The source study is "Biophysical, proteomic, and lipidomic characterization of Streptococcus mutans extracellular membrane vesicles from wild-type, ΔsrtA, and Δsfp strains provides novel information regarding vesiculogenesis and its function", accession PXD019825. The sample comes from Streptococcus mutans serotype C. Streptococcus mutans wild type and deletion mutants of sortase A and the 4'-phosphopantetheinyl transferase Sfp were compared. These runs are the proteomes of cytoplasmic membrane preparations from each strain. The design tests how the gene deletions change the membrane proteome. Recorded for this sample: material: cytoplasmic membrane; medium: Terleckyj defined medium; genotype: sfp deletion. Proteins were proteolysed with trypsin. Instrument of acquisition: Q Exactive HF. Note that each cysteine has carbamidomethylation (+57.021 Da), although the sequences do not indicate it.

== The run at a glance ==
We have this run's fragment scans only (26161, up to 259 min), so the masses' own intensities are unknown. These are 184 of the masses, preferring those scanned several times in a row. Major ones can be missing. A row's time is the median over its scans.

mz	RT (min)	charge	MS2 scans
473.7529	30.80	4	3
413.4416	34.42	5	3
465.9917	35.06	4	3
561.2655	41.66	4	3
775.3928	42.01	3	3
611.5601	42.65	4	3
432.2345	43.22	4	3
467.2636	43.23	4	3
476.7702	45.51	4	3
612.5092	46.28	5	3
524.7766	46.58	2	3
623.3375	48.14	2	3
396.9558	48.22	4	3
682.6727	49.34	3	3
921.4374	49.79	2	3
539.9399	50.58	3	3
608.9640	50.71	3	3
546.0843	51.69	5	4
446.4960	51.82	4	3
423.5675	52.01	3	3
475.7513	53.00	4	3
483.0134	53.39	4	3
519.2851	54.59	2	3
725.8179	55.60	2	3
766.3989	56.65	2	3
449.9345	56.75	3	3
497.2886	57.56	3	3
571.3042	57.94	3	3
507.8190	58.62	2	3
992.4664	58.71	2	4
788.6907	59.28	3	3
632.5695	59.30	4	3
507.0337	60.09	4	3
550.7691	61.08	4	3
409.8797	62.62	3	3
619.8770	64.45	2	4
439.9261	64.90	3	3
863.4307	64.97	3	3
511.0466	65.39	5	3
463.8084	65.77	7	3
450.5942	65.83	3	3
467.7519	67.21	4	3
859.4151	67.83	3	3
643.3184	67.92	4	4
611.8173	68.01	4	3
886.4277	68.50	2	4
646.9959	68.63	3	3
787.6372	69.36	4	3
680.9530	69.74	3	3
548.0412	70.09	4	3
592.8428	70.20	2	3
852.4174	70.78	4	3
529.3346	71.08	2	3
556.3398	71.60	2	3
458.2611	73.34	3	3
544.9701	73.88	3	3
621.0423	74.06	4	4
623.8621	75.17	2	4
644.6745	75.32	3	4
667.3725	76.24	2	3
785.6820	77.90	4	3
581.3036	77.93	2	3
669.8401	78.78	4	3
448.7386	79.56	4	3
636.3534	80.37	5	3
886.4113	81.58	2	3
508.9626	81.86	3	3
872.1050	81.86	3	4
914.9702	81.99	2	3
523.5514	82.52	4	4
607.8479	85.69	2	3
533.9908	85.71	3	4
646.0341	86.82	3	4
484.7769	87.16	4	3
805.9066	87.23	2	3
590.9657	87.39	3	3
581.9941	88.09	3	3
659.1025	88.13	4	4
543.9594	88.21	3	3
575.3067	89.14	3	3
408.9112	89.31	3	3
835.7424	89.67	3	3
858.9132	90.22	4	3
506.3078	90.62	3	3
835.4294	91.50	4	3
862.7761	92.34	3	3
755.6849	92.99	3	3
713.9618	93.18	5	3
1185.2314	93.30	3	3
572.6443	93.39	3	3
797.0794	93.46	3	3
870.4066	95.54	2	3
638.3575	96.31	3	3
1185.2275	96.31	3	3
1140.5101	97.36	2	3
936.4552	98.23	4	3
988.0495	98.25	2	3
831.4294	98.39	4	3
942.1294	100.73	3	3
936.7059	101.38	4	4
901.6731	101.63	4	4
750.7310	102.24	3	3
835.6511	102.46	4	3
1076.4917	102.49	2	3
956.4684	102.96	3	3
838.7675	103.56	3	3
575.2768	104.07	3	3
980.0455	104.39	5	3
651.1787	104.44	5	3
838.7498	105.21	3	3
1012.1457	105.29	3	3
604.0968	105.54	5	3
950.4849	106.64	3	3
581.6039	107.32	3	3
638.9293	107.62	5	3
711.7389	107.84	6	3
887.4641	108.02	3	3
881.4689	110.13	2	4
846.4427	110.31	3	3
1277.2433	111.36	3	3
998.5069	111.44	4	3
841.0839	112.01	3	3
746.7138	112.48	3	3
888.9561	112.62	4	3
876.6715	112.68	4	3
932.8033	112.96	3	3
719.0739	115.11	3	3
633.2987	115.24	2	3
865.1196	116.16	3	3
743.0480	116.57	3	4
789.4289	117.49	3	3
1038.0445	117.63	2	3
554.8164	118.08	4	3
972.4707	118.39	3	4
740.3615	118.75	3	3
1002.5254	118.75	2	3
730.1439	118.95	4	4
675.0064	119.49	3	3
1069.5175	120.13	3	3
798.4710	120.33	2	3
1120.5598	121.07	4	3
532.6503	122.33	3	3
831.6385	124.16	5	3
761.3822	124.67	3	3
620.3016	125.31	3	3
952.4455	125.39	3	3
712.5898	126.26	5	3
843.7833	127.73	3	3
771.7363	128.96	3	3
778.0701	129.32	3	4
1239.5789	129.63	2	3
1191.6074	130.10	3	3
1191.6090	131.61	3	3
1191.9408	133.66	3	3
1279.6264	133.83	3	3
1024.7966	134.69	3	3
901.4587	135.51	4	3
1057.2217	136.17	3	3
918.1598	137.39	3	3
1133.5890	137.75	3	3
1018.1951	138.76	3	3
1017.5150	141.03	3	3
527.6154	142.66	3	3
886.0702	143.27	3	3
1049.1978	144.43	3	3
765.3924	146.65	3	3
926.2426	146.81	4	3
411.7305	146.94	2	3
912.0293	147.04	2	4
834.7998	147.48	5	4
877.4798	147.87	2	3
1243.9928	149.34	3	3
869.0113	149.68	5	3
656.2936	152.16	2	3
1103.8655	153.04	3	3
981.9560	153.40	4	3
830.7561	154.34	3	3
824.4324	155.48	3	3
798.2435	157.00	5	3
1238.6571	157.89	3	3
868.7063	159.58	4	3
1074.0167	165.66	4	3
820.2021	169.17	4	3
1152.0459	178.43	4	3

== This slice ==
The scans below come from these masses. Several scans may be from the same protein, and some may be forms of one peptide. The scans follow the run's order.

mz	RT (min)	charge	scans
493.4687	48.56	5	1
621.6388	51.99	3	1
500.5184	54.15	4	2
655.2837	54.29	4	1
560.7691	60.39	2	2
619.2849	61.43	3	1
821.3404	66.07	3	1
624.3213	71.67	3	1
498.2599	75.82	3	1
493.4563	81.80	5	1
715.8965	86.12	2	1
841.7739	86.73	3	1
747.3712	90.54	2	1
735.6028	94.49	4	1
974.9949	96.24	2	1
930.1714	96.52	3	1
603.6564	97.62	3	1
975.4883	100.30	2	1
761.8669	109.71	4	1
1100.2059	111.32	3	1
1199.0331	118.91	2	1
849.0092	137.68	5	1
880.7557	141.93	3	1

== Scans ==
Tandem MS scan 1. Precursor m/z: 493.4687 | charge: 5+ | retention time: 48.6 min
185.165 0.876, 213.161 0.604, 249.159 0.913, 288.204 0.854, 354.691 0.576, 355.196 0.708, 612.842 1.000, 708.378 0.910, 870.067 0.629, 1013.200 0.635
Explained peaks:
y2+ 288.204
y6+ 708.378
y6++ 354.691
Possible identities:
  LAASLLDFKTLGEVEAPASFDIR	0.60
Protein: DEAD/DEAH box helicase (IGS65_000125, A0AAX1K2K6), if the peptide is right

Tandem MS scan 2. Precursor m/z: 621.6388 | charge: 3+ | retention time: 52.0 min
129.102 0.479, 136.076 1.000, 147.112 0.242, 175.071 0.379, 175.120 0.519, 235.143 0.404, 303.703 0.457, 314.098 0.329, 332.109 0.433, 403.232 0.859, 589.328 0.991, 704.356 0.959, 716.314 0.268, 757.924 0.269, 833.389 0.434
Explained peaks:
y1+ 175.120
y3+ 403.232
y5+ 589.328
y6+ 704.356
y7+ 833.389
b3+ 332.109
b3-H2O+ 314.098
a2+ 175.071
Possible identities:
  DSEIKAGVTEEDSVLDR	0.90
Protein: Mid-cell-anchored protein Z (mapZ, Q8DVK9)

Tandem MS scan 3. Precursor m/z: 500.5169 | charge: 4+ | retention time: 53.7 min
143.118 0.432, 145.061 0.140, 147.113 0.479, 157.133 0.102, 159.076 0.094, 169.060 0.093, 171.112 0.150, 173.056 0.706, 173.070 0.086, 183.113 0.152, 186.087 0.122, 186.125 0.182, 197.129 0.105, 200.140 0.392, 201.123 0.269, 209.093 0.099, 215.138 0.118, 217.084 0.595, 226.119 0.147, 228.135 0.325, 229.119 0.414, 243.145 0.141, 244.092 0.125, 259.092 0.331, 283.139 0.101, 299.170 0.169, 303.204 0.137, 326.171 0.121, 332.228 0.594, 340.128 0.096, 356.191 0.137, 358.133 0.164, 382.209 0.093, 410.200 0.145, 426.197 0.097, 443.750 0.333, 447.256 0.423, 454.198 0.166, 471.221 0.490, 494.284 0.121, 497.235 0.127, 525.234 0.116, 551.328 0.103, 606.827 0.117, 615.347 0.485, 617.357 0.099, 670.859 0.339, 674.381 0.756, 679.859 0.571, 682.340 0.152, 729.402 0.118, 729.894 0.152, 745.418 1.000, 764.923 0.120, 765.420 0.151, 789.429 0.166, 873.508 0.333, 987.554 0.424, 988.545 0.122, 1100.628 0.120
Explained peaks:
y1+ 147.113
y3+ 332.228
y4+ 447.256
y6+ 617.357
y7+ 674.381
y8+ 745.418
y9+ 873.508
y10+ 987.554
y10++ 494.284
y11+ 1100.628
y12++ 615.347
y13++ 679.859
y14++ 729.402
y15++ 764.923
y12-NH3++ 606.827
y13-H2O++ 670.859
b4-NH3+ 340.128
b14-H2O++ 682.340
internal-AV-CO 143.118
internal-DG-CO 145.061
internal-AV 171.112
internal-DG 173.056
internal-AN 186.087
internal-GK 186.125
internal-KA 200.140
internal-VE-CO 201.123
internal-NL 228.135
internal-VE 229.119
internal-NK 243.145
internal-EE 259.092
internal-ANL 299.170
internal-GANL 356.191
y15++ iso1 765.420
Possible identities:
  NGANLAVEEINKAGGIDGKK via the M+1 peak	0.90
Protein: ABC transporter substrate-binding protein (IGS65_000420, A0AAX1K2I9)

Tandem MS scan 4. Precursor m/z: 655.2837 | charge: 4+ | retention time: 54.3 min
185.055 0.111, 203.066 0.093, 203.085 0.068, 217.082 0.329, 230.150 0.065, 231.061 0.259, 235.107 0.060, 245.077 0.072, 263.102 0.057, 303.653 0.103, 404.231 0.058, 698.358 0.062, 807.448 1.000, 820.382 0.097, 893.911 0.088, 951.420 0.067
Explained peaks:
y6+ 807.448
y6++ 404.231
y11++ 698.358
y13++ 820.382
y14++ 893.911
y15++ 951.420
b2+ 231.061
a2+ 203.066
internal-SE 217.082
internal-TK 230.150
internal-DF-CO 235.107
internal-ED 245.077
internal-DF 263.102
Possible identities:
  DDVGNSEDFDEDDETKPPFYKR	0.90
Protein: Mid-cell-anchored protein Z (mapZ, Q8DVK9)

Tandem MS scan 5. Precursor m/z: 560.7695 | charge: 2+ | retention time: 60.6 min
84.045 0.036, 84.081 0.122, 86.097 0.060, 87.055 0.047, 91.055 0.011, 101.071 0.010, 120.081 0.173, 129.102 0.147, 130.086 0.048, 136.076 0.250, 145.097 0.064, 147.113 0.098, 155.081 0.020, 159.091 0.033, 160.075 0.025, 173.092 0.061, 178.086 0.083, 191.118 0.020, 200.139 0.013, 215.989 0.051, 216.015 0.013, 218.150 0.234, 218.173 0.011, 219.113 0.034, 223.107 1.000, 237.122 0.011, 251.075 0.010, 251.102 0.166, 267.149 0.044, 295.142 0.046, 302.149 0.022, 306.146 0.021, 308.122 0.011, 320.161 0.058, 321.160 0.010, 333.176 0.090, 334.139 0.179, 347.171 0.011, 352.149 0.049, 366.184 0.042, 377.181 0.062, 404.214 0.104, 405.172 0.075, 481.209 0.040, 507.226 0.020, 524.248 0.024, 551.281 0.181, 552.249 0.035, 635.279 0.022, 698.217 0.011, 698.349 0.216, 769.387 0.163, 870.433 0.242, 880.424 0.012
Explained peaks:
y1+ 147.113
y2+ 218.150
y3+ 333.176
y4+ 404.214
y5+ 551.281
y6+ 698.349
y7+ 769.387
y8+ 870.433
b2+ 251.102
b3+ 352.149
y1-H2O+ 129.102
y1-NH3+ 130.086
y2-H2O+ 200.139
b3-H2O+ 334.139
b4-H2O+ 405.172
a2+ 223.107
internal-TA-CO 145.097
internal-TA-H2O 155.081
internal-TA 173.092
internal-AF-CO 191.118
internal-AF 219.113
internal-FF-CO 267.149
internal-FF 295.142
internal-TAF-H2O 302.149
internal-TAF 320.161
internal-AFF 366.184
internal-FFAD 481.209
Imm-K-NH3 84.081
Imm-F 120.081
Imm-Y 136.076
Possible identities:
  SYTAFFADAK	0.99
Protein: Mid-cell-anchored protein Z (mapZ, Q8DVK9)

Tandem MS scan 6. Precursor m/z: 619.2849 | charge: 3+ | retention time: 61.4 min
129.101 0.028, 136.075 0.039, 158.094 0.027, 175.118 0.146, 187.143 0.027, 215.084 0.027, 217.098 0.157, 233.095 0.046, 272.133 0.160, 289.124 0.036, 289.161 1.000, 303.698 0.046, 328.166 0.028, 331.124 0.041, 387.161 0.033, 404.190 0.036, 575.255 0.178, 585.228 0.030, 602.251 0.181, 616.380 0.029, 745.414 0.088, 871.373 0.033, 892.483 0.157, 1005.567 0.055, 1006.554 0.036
Explained peaks: no ion series assigned
Possible identities: not identified

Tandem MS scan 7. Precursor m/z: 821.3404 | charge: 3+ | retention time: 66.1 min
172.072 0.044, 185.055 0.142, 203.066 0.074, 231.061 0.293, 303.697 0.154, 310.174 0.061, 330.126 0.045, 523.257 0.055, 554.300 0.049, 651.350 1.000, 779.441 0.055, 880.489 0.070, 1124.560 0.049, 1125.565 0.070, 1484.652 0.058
Explained peaks:
y2+ 310.174
y4+ 554.300
y5+ 651.350
y6+ 779.441
y7+ 880.489
y9+ 1124.560
b2+ 231.061
b3+ 330.126
a2+ 203.066
internal-GN 172.072
Possible identities:
  DDVGNSEDFDEDDETKPPFYK	0.90
Protein: Mid-cell-anchored protein Z (mapZ, Q8DVK9)

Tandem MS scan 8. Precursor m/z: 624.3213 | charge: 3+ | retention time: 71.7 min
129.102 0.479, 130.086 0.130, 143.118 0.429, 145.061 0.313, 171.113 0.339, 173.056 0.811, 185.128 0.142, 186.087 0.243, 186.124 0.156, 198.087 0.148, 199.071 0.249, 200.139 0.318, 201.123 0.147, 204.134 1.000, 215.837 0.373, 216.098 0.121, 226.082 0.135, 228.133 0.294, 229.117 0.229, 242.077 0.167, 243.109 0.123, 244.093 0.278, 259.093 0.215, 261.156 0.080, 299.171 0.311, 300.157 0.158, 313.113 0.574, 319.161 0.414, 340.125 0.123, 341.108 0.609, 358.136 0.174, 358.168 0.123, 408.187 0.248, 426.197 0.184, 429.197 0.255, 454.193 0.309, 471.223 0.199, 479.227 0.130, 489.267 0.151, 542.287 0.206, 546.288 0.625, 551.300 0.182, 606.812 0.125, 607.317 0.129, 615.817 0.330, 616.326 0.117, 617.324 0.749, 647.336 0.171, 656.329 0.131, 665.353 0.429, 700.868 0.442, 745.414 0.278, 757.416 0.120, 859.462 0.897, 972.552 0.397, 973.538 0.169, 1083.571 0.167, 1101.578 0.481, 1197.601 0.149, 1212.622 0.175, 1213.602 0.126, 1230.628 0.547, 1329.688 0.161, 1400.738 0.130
Explained peaks:
y4+ 546.288
y10+ 1230.628
y10++ 615.817
b2+ 228.133
b3+ 299.171
y10-H2O+ 1212.622
y10-NH3+ 1213.602
y10-H2O++ 606.812
a2+ 200.139
y10-H2O++ iso1 607.317
Possible identities:
  NLADNLLADEQKLEER	0.90
Protein: DEAD/DEAH box helicase (IGS65_000125, A0AAX1K2K6)

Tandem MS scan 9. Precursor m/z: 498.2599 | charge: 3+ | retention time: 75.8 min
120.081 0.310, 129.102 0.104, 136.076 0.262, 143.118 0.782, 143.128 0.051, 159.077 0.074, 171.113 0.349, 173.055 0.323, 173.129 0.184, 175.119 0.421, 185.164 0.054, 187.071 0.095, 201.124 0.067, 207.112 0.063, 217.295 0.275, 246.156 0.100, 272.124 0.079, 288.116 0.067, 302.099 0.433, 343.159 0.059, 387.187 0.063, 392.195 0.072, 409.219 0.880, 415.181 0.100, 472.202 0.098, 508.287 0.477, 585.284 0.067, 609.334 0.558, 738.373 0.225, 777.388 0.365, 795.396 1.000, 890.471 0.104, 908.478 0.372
Explained peaks:
y1+ 175.119
y2+ 246.156
y3+ 409.219
y4+ 508.287
y5+ 609.334
y6+ 738.373
y7+ 795.396
y8+ 908.478
b2+ 171.113
b4+ 343.159
b5+ 472.202
b6+ 585.284
y3-NH3+ 392.195
y7-H2O+ 777.388
y8-H2O+ 890.471
a2+ 143.118
internal-GE-CO 159.077
internal-GD 173.055
internal-TV-CO 173.129
internal-GE 187.071
internal-TV 201.124
internal-VGD 272.124
internal-GET 288.116
internal-GDE 302.099
internal-GETV 387.187
internal-GDEI 415.181
Imm-Y 136.076
Possible identities:
  AVGDEILGETVYAR	0.99
Protein: CoA-binding protein (IGS65_006360, A0AAX1K0T3)

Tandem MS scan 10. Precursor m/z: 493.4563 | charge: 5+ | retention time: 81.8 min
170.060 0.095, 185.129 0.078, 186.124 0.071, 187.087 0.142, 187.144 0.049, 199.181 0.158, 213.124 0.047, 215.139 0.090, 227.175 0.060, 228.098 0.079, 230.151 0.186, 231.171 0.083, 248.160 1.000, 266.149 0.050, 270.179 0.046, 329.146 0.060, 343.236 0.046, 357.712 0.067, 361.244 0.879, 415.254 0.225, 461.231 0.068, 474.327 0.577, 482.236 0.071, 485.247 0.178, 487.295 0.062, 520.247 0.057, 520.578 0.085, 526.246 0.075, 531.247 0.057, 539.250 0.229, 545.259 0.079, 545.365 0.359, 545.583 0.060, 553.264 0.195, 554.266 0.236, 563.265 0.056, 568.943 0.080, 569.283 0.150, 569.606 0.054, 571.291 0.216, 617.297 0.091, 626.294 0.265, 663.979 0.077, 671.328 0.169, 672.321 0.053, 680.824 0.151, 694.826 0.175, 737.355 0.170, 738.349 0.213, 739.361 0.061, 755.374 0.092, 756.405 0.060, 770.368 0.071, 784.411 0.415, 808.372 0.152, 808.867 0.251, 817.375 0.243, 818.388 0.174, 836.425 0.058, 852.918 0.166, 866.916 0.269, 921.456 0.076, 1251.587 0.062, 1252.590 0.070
Explained peaks:
y2+ 248.160
y3+ 361.244
y4+ 474.327
y5+ 545.365
b4+ 485.247
b5+ 671.328
b6+ 784.411
b7+ 921.456
b7++ 461.231
b10+ 1251.587
b10++ 626.294
b11++ 694.826
b12++ 738.349
b13+++ 526.246
b14++ 817.375
b14+++ 545.259
b15++ 866.916
b17+++ 663.979
b19+++ 739.361
y2-H2O+ 230.151
y3-H2O+ 343.236
y6-NH3++ 357.712
b10-H2O++ 617.297
b14-H2O++ 808.372
b14-NH3++ 808.867
a2+ 186.124
internal-AI 185.129
internal-LT-CO 187.144
internal-IL-CO 199.181
internal-LT 215.139
internal-IL 227.175
b10+ iso1 1252.590
Possible identities:
  NVRDWIHTNDHSTGVWAILTK	0.99
Protein: dTDP-glucose 4,6-dehydratase (rmlB, P95780)

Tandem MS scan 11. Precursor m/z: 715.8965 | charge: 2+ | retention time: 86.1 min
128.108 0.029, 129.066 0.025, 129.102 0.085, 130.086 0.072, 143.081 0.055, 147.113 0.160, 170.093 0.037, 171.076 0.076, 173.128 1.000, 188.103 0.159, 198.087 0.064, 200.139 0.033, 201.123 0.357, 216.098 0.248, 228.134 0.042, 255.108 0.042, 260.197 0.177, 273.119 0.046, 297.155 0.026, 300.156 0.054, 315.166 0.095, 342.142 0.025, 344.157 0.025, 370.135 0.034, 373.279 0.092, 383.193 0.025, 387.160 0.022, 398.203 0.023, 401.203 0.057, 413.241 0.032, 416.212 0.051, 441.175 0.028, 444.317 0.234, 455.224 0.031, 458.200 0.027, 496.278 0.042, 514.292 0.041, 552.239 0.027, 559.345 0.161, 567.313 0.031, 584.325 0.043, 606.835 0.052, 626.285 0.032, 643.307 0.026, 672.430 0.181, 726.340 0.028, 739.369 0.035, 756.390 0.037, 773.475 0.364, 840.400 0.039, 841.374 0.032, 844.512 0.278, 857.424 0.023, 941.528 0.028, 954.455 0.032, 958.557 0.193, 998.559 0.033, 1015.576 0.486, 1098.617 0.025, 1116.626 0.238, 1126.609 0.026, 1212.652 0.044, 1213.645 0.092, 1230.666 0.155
Explained peaks:
y1+ 147.113
y2+ 260.197
y3+ 373.279
y4+ 444.317
y5+ 559.345
y6+ 672.430
y7+ 773.475
y8+ 844.512
y9+ 958.557
y10+ 1015.576
y11+ 1116.626
y12+ 1230.666
b2+ 201.123
b3+ 315.166
b4+ 416.212
y1-H2O+ 129.102
y1-NH3+ 130.086
y9-NH3+ 941.528
y10-NH3+ 998.559
y11-H2O+ 1098.617
y12-H2O+ 1212.652
y12-NH3+ 1213.645
y12-H2O++ 606.835
b3-H2O+ 297.155
b4-H2O+ 398.203
b5-H2O+ 455.224
a2+ 173.128
internal-NT-CO 188.103
internal-NT-H2O 198.087
internal-LN-CO 200.139
internal-NT 216.098
internal-LN 228.134
internal-NTG-H2O 255.108
internal-NTG 273.119
internal-LDA 300.156
internal-TGNA 344.157
internal-NTGN 387.160
internal-ATLD 401.203
internal-LDAL 413.241
Possible identities:
  SLNTGNATLDALLK	0.99
Protein: Mid-cell-anchored protein Z (mapZ, Q8DVK9)

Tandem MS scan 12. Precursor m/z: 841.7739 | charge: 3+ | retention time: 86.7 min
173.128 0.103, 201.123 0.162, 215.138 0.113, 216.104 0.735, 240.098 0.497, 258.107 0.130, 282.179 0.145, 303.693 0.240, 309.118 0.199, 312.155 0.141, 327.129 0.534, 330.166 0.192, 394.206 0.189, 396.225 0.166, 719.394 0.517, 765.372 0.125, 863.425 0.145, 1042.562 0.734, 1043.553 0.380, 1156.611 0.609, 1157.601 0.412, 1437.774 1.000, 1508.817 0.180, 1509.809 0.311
Explained peaks:
y8+ 1042.562
y9+ 1156.611
y12+ 1437.774
y12++ 719.394
y13+ 1508.817
b2+ 258.107
b2-H2O+ 240.098
b3-H2O+ 327.129
internal-SL-CO 173.128
internal-SL 201.123
internal-TI 215.138
internal-PAI 282.179
internal-SLE-H2O 312.155
internal-SLE 330.166
internal-PAIN 396.225
y13+ iso1 1509.809
Possible identities:
  EQSLEDTIVAPAINPNQEIWKK	0.60
Protein: Mid-cell-anchored protein Z (mapZ, Q8DVK9), if the peptide is right

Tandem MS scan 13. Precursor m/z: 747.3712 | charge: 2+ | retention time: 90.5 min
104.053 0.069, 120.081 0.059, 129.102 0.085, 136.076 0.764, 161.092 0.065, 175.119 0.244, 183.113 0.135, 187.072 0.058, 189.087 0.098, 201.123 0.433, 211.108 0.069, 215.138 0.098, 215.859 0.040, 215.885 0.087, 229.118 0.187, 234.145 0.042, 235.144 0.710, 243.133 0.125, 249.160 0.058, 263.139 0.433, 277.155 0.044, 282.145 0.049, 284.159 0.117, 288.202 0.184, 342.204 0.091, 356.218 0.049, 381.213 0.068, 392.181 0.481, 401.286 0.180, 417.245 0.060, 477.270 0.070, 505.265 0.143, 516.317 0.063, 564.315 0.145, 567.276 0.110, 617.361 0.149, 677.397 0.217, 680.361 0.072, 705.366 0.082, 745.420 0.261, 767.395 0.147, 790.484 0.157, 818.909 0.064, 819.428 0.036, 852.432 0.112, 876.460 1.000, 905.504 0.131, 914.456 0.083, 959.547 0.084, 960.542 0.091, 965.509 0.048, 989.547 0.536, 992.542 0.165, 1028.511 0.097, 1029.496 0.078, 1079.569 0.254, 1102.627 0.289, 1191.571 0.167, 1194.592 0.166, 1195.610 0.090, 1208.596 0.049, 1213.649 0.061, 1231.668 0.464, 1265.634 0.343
Explained peaks:
y1+ 175.119
y2+ 288.202
y3+ 417.245
y4+ 564.315
y5+ 677.397
y6+ 790.484
y7+ 905.504
y8+ 992.542
y9+ 1079.569
y10+ 1194.592
y11+ 1265.634
b2+ 229.118
b2-H2O+ 211.108
b3-H2O+ 282.145
a2+ 201.123
internal-DII 342.204
Imm-F 120.081
Possible identities:
  EVADSSDIIFELR	0.90
Protein: ABC transporter ATP-binding protein (IGS65_002780, A0AAX1K4P6)
Another precursor seems to contribute: YVELIMQTDIIR (2+), giving b2+ 263.139, b3+ 392.181, y3+ 401.286, b4+ 505.265, y4+ 516.317, y5+ 617.361, y6+ 745.420, y7+ 876.460, y8+ 989.547, y9+ 1102.627, y10+ 1231.668

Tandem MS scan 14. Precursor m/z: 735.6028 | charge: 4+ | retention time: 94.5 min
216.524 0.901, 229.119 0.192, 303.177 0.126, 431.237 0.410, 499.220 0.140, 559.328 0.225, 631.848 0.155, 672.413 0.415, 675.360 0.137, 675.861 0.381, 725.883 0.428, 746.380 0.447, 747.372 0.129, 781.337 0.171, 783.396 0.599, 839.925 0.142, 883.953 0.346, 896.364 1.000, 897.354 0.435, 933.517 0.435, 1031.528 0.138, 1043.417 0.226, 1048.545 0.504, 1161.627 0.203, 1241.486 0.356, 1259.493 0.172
Explained peaks:
y2+ 303.177
y3+ 431.237
y4+ 559.328
y5+ 672.413
y7+ 933.517
y8+ 1048.545
y9+ 1161.627
y10++ 631.848
y11++ 675.360
y12++ 725.883
y13++ 783.396
y14++ 839.925
b7+ 781.337
b8+ 896.364
b9+ 1043.417
b11+ 1259.493
y8-NH3+ 1031.528
b11-H2O+ 1241.486
internal-ID 229.119
y11++ iso1 675.861
Possible identities:
  KFDTSSDDFESIDTSTLDNFIKQQR via the M+2 peak	0.99
Protein: Mid-cell-anchored protein Z (mapZ, Q8DVK9)

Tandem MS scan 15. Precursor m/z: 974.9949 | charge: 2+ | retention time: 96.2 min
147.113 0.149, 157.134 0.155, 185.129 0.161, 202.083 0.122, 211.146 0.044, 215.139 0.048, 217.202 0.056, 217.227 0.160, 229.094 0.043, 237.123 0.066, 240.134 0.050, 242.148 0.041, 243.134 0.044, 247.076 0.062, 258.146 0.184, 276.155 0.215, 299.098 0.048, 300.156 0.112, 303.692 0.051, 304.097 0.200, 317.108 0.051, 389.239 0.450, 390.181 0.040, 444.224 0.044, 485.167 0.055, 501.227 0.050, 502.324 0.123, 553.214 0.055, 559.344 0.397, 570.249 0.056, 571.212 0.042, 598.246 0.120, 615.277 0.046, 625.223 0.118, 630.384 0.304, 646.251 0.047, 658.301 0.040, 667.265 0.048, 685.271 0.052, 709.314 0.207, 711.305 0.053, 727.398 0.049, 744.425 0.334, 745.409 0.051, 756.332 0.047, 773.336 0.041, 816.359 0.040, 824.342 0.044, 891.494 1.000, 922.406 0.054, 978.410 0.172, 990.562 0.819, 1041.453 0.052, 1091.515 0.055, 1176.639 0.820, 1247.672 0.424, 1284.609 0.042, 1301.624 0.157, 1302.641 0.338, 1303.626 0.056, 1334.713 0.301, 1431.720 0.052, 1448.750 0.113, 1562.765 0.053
Explained peaks:
y1+ 147.113
y2+ 276.155
y3+ 389.239
y4+ 502.324
y5+ 559.344
y6+ 630.384
y7+ 744.425
y8+ 891.494
y9+ 990.562
y10+ 1176.639
y11+ 1247.672
y12+ 1334.713
y13+ 1448.750
b2+ 185.129
b3+ 300.156
b5+ 501.227
b6+ 615.277
b8+ 773.336
y2-H2O+ 258.146
y7-NH3+ 727.398
y13-NH3+ 1431.720
b6-NH3+ 598.246
b7-NH3+ 685.271
b10-NH3+ 1041.453
a2+ 157.134
internal-SN 202.083
internal-LE-CO 215.139
internal-NN 229.094
internal-AGI 242.148
internal-LE 243.134
internal-DSN-H2O 299.098
internal-DSN 317.108
internal-SAWV 444.224
Possible identities:
  IADSNNSAWVFNAGILEK	0.99
Protein: Mid-cell-anchored protein Z (mapZ, Q8DVK9)

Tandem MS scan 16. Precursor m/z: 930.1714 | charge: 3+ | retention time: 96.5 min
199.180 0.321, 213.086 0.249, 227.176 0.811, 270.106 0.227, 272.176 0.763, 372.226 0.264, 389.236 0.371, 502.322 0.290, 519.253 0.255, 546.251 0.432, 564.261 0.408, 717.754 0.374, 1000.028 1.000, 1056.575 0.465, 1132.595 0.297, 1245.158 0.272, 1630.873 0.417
Explained peaks:
y3+ 389.236
y4+ 502.322
y18++ 1000.028
y19++ 1056.575
y22++ 1245.158
b5+ 564.261
b5-H2O+ 546.251
Possible identities:
  IGETYLIGADGEKNNKEVLELILEK	0.90
Protein: dTDP-glucose 4,6-dehydratase (rmlB, P95780)

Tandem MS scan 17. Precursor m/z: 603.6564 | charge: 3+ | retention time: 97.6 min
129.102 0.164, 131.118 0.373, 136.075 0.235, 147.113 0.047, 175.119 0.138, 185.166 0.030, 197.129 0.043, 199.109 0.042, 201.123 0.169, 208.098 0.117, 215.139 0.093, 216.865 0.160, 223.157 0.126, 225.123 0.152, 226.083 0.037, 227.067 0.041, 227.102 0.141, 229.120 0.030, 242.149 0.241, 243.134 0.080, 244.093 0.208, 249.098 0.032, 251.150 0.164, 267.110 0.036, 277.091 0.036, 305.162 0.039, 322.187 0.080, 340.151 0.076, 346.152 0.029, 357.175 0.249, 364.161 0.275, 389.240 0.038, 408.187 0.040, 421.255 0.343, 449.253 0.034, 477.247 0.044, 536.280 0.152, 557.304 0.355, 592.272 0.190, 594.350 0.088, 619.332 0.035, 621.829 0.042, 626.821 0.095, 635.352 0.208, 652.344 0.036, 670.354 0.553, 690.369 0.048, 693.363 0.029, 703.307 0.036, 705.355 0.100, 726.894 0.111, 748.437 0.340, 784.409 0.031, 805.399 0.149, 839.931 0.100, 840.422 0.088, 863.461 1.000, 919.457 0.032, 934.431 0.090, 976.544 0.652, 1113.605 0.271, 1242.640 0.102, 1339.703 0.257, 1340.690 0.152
Explained peaks:
y1+ 175.119
y2+ 322.187
y3+ 421.255
y4+ 536.280
y5+ 635.352
y6+ 748.437
y7+ 863.461
y8+ 976.544
y9+ 1113.605
y9++ 557.304
y10+ 1242.640
y10++ 621.829
y11+ 1339.703
y11++ 670.354
y12++ 726.894
y13++ 784.409
b2+ 242.149
b3+ 357.175
y2-NH3+ 305.162
y14-NH3++ 839.931
b2-NH3+ 225.123
b3-NH3+ 340.151
internal-PE-CO 199.109
internal-DI-CO 201.123
internal-HI-CO 223.157
internal-PE 227.102
internal-DI 229.120
internal-QD 244.093
internal-EH-H2O 249.098
internal-HI 251.150
internal-EH 267.110
internal-PEH-H2O 346.152
internal-PEH 364.161
internal-IPEH 477.247
internal-PEHID 592.272
internal-PEHIDI 705.355
Possible identities:
  LQDIPEHIDIVDVFR	0.99
Protein: CoA-binding protein (IGS65_006360, A0AAX1K0T3)

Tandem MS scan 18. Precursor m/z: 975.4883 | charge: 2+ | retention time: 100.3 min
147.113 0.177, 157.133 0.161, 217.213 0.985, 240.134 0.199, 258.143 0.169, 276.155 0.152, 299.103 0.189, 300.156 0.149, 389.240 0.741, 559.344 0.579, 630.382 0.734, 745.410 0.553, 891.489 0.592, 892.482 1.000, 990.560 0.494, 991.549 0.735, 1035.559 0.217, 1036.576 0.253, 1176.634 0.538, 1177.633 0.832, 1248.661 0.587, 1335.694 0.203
Relative to scan 15, the neutral mass is about 0.99 Da heavier. The peaks in common include scan 15's b3+, y1+, y2+, y3+, y5+ and y6+. Moved by the same mass: scan 15's y7+ to 745.410, y8+ to 892.482, y9+ to 991.549, y10+ to 1177.633, y11+ to 1248.661.
Explained peaks:
y1+ 147.113
y2+ 276.155
y3+ 389.240
y5+ 559.344
y6+ 630.382
y7+ 745.410
y8+ 892.482
y9+ 991.549
y10+ 1177.633
y11+ 1248.661
y12+ 1335.694
b3+ 300.156
y2-H2O+ 258.143
a2+ 157.133
Possible identities:
  IADSNNSAWVFN[Deamidated]AGILEK	0.99
Protein: Mid-cell-anchored protein Z (mapZ, Q8DVK9)

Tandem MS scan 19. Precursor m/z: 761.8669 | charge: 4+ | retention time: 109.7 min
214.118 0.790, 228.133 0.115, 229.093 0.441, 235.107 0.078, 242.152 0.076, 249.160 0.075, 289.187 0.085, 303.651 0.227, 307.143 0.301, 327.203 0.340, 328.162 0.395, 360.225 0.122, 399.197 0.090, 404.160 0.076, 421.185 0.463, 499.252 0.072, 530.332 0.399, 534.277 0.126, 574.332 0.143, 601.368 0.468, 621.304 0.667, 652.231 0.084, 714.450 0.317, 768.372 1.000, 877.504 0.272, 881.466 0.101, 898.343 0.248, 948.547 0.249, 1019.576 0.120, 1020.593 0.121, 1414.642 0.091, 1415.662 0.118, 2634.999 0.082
Explained peaks:
y2+ 307.143
y3+ 421.185
y4+ 534.277
y5+ 621.304
y6+ 768.372
y7+ 881.466
y12+ 1414.642
y24++ 1415.662
b2+ 214.118
b3+ 327.203
y3-NH3+ 404.160
internal-NI 228.133
internal-FS 235.107
Possible identities:
  VNIINGN[Deamidated]GYYNMFKPDGTYLFSINCK via the M+1 peak	0.35
  VNIIN[Deamidated]GNGYYNMFKPDGTYLFSINCK via the M+1 peak	0.35
  VNIINGNGYYNMFKPDGTYLFSINCK via the M+2 peak	0.15
  VNIINGNGYYN[Deamidated]MFKPDGTYLFSINCK via the M+1 peak	0.05
Protein: Mid-cell-anchored protein Z (mapZ, Q8DVK9)

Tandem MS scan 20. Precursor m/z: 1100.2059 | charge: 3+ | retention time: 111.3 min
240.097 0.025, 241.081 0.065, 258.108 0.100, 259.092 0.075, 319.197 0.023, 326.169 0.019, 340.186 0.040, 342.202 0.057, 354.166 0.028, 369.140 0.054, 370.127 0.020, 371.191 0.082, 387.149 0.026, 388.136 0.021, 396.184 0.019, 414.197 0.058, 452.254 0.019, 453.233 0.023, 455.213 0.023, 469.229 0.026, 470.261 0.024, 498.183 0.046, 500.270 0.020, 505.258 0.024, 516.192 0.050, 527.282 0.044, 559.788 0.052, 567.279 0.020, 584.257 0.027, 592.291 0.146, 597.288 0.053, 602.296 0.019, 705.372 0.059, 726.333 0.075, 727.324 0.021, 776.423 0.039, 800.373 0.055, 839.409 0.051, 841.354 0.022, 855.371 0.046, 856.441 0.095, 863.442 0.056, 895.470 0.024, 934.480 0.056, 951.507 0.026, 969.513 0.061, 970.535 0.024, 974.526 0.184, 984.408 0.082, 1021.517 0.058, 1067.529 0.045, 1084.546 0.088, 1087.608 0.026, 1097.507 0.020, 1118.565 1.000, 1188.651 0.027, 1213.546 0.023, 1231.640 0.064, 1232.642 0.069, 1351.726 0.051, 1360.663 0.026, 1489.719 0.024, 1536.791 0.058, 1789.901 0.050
Explained peaks:
y3+ 319.197
y5+ 505.258
y6+ 592.291
y7+ 705.372
y8+ 776.423
y9+ 863.442
y10+ 934.480
y11+ 1021.517
y12+ 1118.565
y12++ 559.788
y13+ 1231.640
y15+ 1489.719
b2+ 258.108
b3+ 371.191
b4+ 470.261
b8+ 856.441
b9+ 969.513
b10+ 1084.546
b2-H2O+ 240.097
b2-NH3+ 241.081
b3-NH3+ 354.166
b4-H2O+ 452.254
b4-NH3+ 453.233
b5-H2O+ 567.279
b7-NH3+ 726.333
b8-NH3+ 839.409
b9-H2O+ 951.507
b10-NH3+ 1067.529
internal-EE 259.092
internal-IDP 326.169
internal-PIE 340.186
internal-ELV 342.202
internal-EEQ-H2O 369.140
internal-EEQ 387.149
internal-EEE 388.136
internal-PSASA 414.197
internal-DPIE 455.213
internal-PIEE 469.229
internal-EEQE 516.192
internal-PSASAI 527.282
internal-PIEEQ 597.288
y13+ iso1 1232.642
Possible identities:
  QELVDTGLIDPIEEQEEEIPSASAISADTAK	0.99
Protein: Mid-cell-anchored protein Z (mapZ, Q8DVK9)

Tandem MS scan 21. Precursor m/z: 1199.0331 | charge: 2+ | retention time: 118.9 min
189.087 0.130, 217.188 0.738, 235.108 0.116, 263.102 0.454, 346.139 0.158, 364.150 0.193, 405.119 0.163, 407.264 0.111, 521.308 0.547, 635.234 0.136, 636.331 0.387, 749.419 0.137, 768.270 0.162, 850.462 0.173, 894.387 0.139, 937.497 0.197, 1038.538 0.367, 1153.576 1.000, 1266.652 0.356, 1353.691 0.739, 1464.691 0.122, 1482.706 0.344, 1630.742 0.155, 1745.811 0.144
Explained peaks:
y3+ 407.264
y4+ 521.308
y5+ 636.331
y6+ 749.419
y7+ 850.462
y8+ 937.497
y9+ 1038.538
y10+ 1153.576
y11+ 1266.652
y12+ 1353.691
y13+ 1482.706
b2+ 263.102
b3+ 364.150
b7+ 768.270
b3-H2O+ 346.139
b6-H2O+ 635.234
a2+ 235.108
internal-TS 189.087
Possible identities:
  FDTSSDDFESIDTSTLDNFIK	0.99
Protein: Mid-cell-anchored protein Z (mapZ, Q8DVK9)

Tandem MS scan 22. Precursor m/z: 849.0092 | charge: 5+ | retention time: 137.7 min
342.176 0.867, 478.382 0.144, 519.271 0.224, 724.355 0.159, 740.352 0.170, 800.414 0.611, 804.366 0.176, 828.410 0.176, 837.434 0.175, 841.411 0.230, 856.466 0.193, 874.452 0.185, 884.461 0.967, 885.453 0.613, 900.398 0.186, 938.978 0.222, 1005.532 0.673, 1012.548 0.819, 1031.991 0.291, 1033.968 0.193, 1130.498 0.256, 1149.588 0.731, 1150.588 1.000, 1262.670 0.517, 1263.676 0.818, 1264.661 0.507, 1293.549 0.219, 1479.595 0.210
Explained peaks:
y3+ 519.271
y6+ 900.398
y8+ 1130.498
y9+ 1293.549
y11++ 804.366
b7+ 884.461
b8+ 1012.548
b13++ 800.414
a7+ 856.466
Possible identities:
  LREELGWKPQFTNFEEGLEDTIKWYTEHEDWWK via the M+1 peak	0.70
  LREELGWKPQFTN[Deamidated]FEEGLEDTIKWYTEHEDWWK	0.15
Protein: dTDP-glucose 4,6-dehydratase (rmlB, P95780)

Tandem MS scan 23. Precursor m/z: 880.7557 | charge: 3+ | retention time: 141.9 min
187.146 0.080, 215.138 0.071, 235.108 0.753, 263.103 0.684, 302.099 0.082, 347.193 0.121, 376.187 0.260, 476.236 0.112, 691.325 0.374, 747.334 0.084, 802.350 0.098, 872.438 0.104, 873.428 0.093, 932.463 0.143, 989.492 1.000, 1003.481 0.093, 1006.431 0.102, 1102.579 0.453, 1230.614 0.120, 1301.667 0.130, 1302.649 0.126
Explained peaks:
y3+ 347.193
y4+ 476.236
y6+ 691.325
y8+ 932.463
y9+ 989.492
y10+ 1102.579
y12+ 1301.667
b2+ 263.103
b3+ 376.187
b9+ 1006.431
y7-NH3+ 802.350
a2+ 235.108
internal-DAD 302.099
Possible identities:
  DFIETDADVFWAQLGLQSQEAEK	0.99
Protein: CoA-binding protein (IGS65_006360, A0AAX1K0T3)

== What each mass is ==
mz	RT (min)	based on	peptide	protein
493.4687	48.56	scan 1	LAASLLDFKTLGEVEAPASFDIR (uncertain)	DEAD/DEAH box helicase (A0AAX1K2K6), if the peptide is right
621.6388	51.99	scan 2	DSEIKAGVTEEDSVLDR	mapZ
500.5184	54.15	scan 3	NGANLAVEEINKAGGIDGKK via the M+1 peak	ABC transporter substrate-binding protein (A0AAX1K2I9)
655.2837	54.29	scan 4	DDVGNSEDFDEDDETKPPFYKR	mapZ
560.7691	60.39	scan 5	SYTAFFADAK	mapZ
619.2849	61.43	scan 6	no label	-
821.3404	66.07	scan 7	DDVGNSEDFDEDDETKPPFYK	mapZ
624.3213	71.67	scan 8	NLADNLLADEQKLEER	DEAD/DEAH box helicase (A0AAX1K2K6)
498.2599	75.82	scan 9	AVGDEILGETVYAR	CoA-binding protein (A0AAX1K0T3)
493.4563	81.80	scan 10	NVRDWIHTNDHSTGVWAILTK	rmlB
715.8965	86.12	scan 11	SLNTGNATLDALLK	mapZ
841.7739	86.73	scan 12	EQSLEDTIVAPAINPNQEIWKK (uncertain)	mapZ, if the peptide is right
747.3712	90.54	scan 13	EVADSSDIIFELR	ABC transporter ATP-binding protein (A0AAX1K4P6)
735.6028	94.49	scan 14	KFDTSSDDFESIDTSTLDNFIKQQR via the M+2 peak	mapZ
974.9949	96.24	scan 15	IADSNNSAWVFNAGILEK	mapZ
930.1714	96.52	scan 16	IGETYLIGADGEKNNKEVLELILEK	rmlB
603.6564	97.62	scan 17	LQDIPEHIDIVDVFR	CoA-binding protein (A0AAX1K0T3)
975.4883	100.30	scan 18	IADSNNSAWVFN[Deamidated]AGILEK	mapZ
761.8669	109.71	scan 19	VNIINGN[Deamidated]GYYNMFKPDGTYLFSINCK via the M+1 peak (uncertain)	mapZ
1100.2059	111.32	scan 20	QELVDTGLIDPIEEQEEEIPSASAISADTAK	mapZ
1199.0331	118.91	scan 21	FDTSSDDFESIDTSTLDNFIK	mapZ
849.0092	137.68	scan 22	LREELGWKPQFTNFEEGLEDTIKWYTEHEDWWK via the M+1 peak (uncertain)	rmlB
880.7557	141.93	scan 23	DFIETDADVFWAQLGLQSQEAEK	CoA-binding protein (A0AAX1K0T3)

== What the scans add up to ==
- Scans 2, 4, 5, 7, 11, 14, 15, 18, 19, 20 and 21: 10 peptides of Mid-cell-anchored protein Z (mapZ, Q8DVK9). These scans cover residues 10-26, 39-94, 152-173, 230-239, 319-332, 441-458 and 479-504 of its 521 residues. Scan 12 may belong here too.
- Scans 9, 17 and 23: 3 peptides of CoA-binding protein (IGS65_006360, A0AAX1K0T3). These scans cover residues 57-85 and 96-118 of its 142 residues.
- Scans 10, 16 and 22: 3 peptides of dTDP-glucose 4,6-dehydratase (rmlB, P95780). These scans cover residues 223-243, 246-270 and 298-330 of its 348 residues.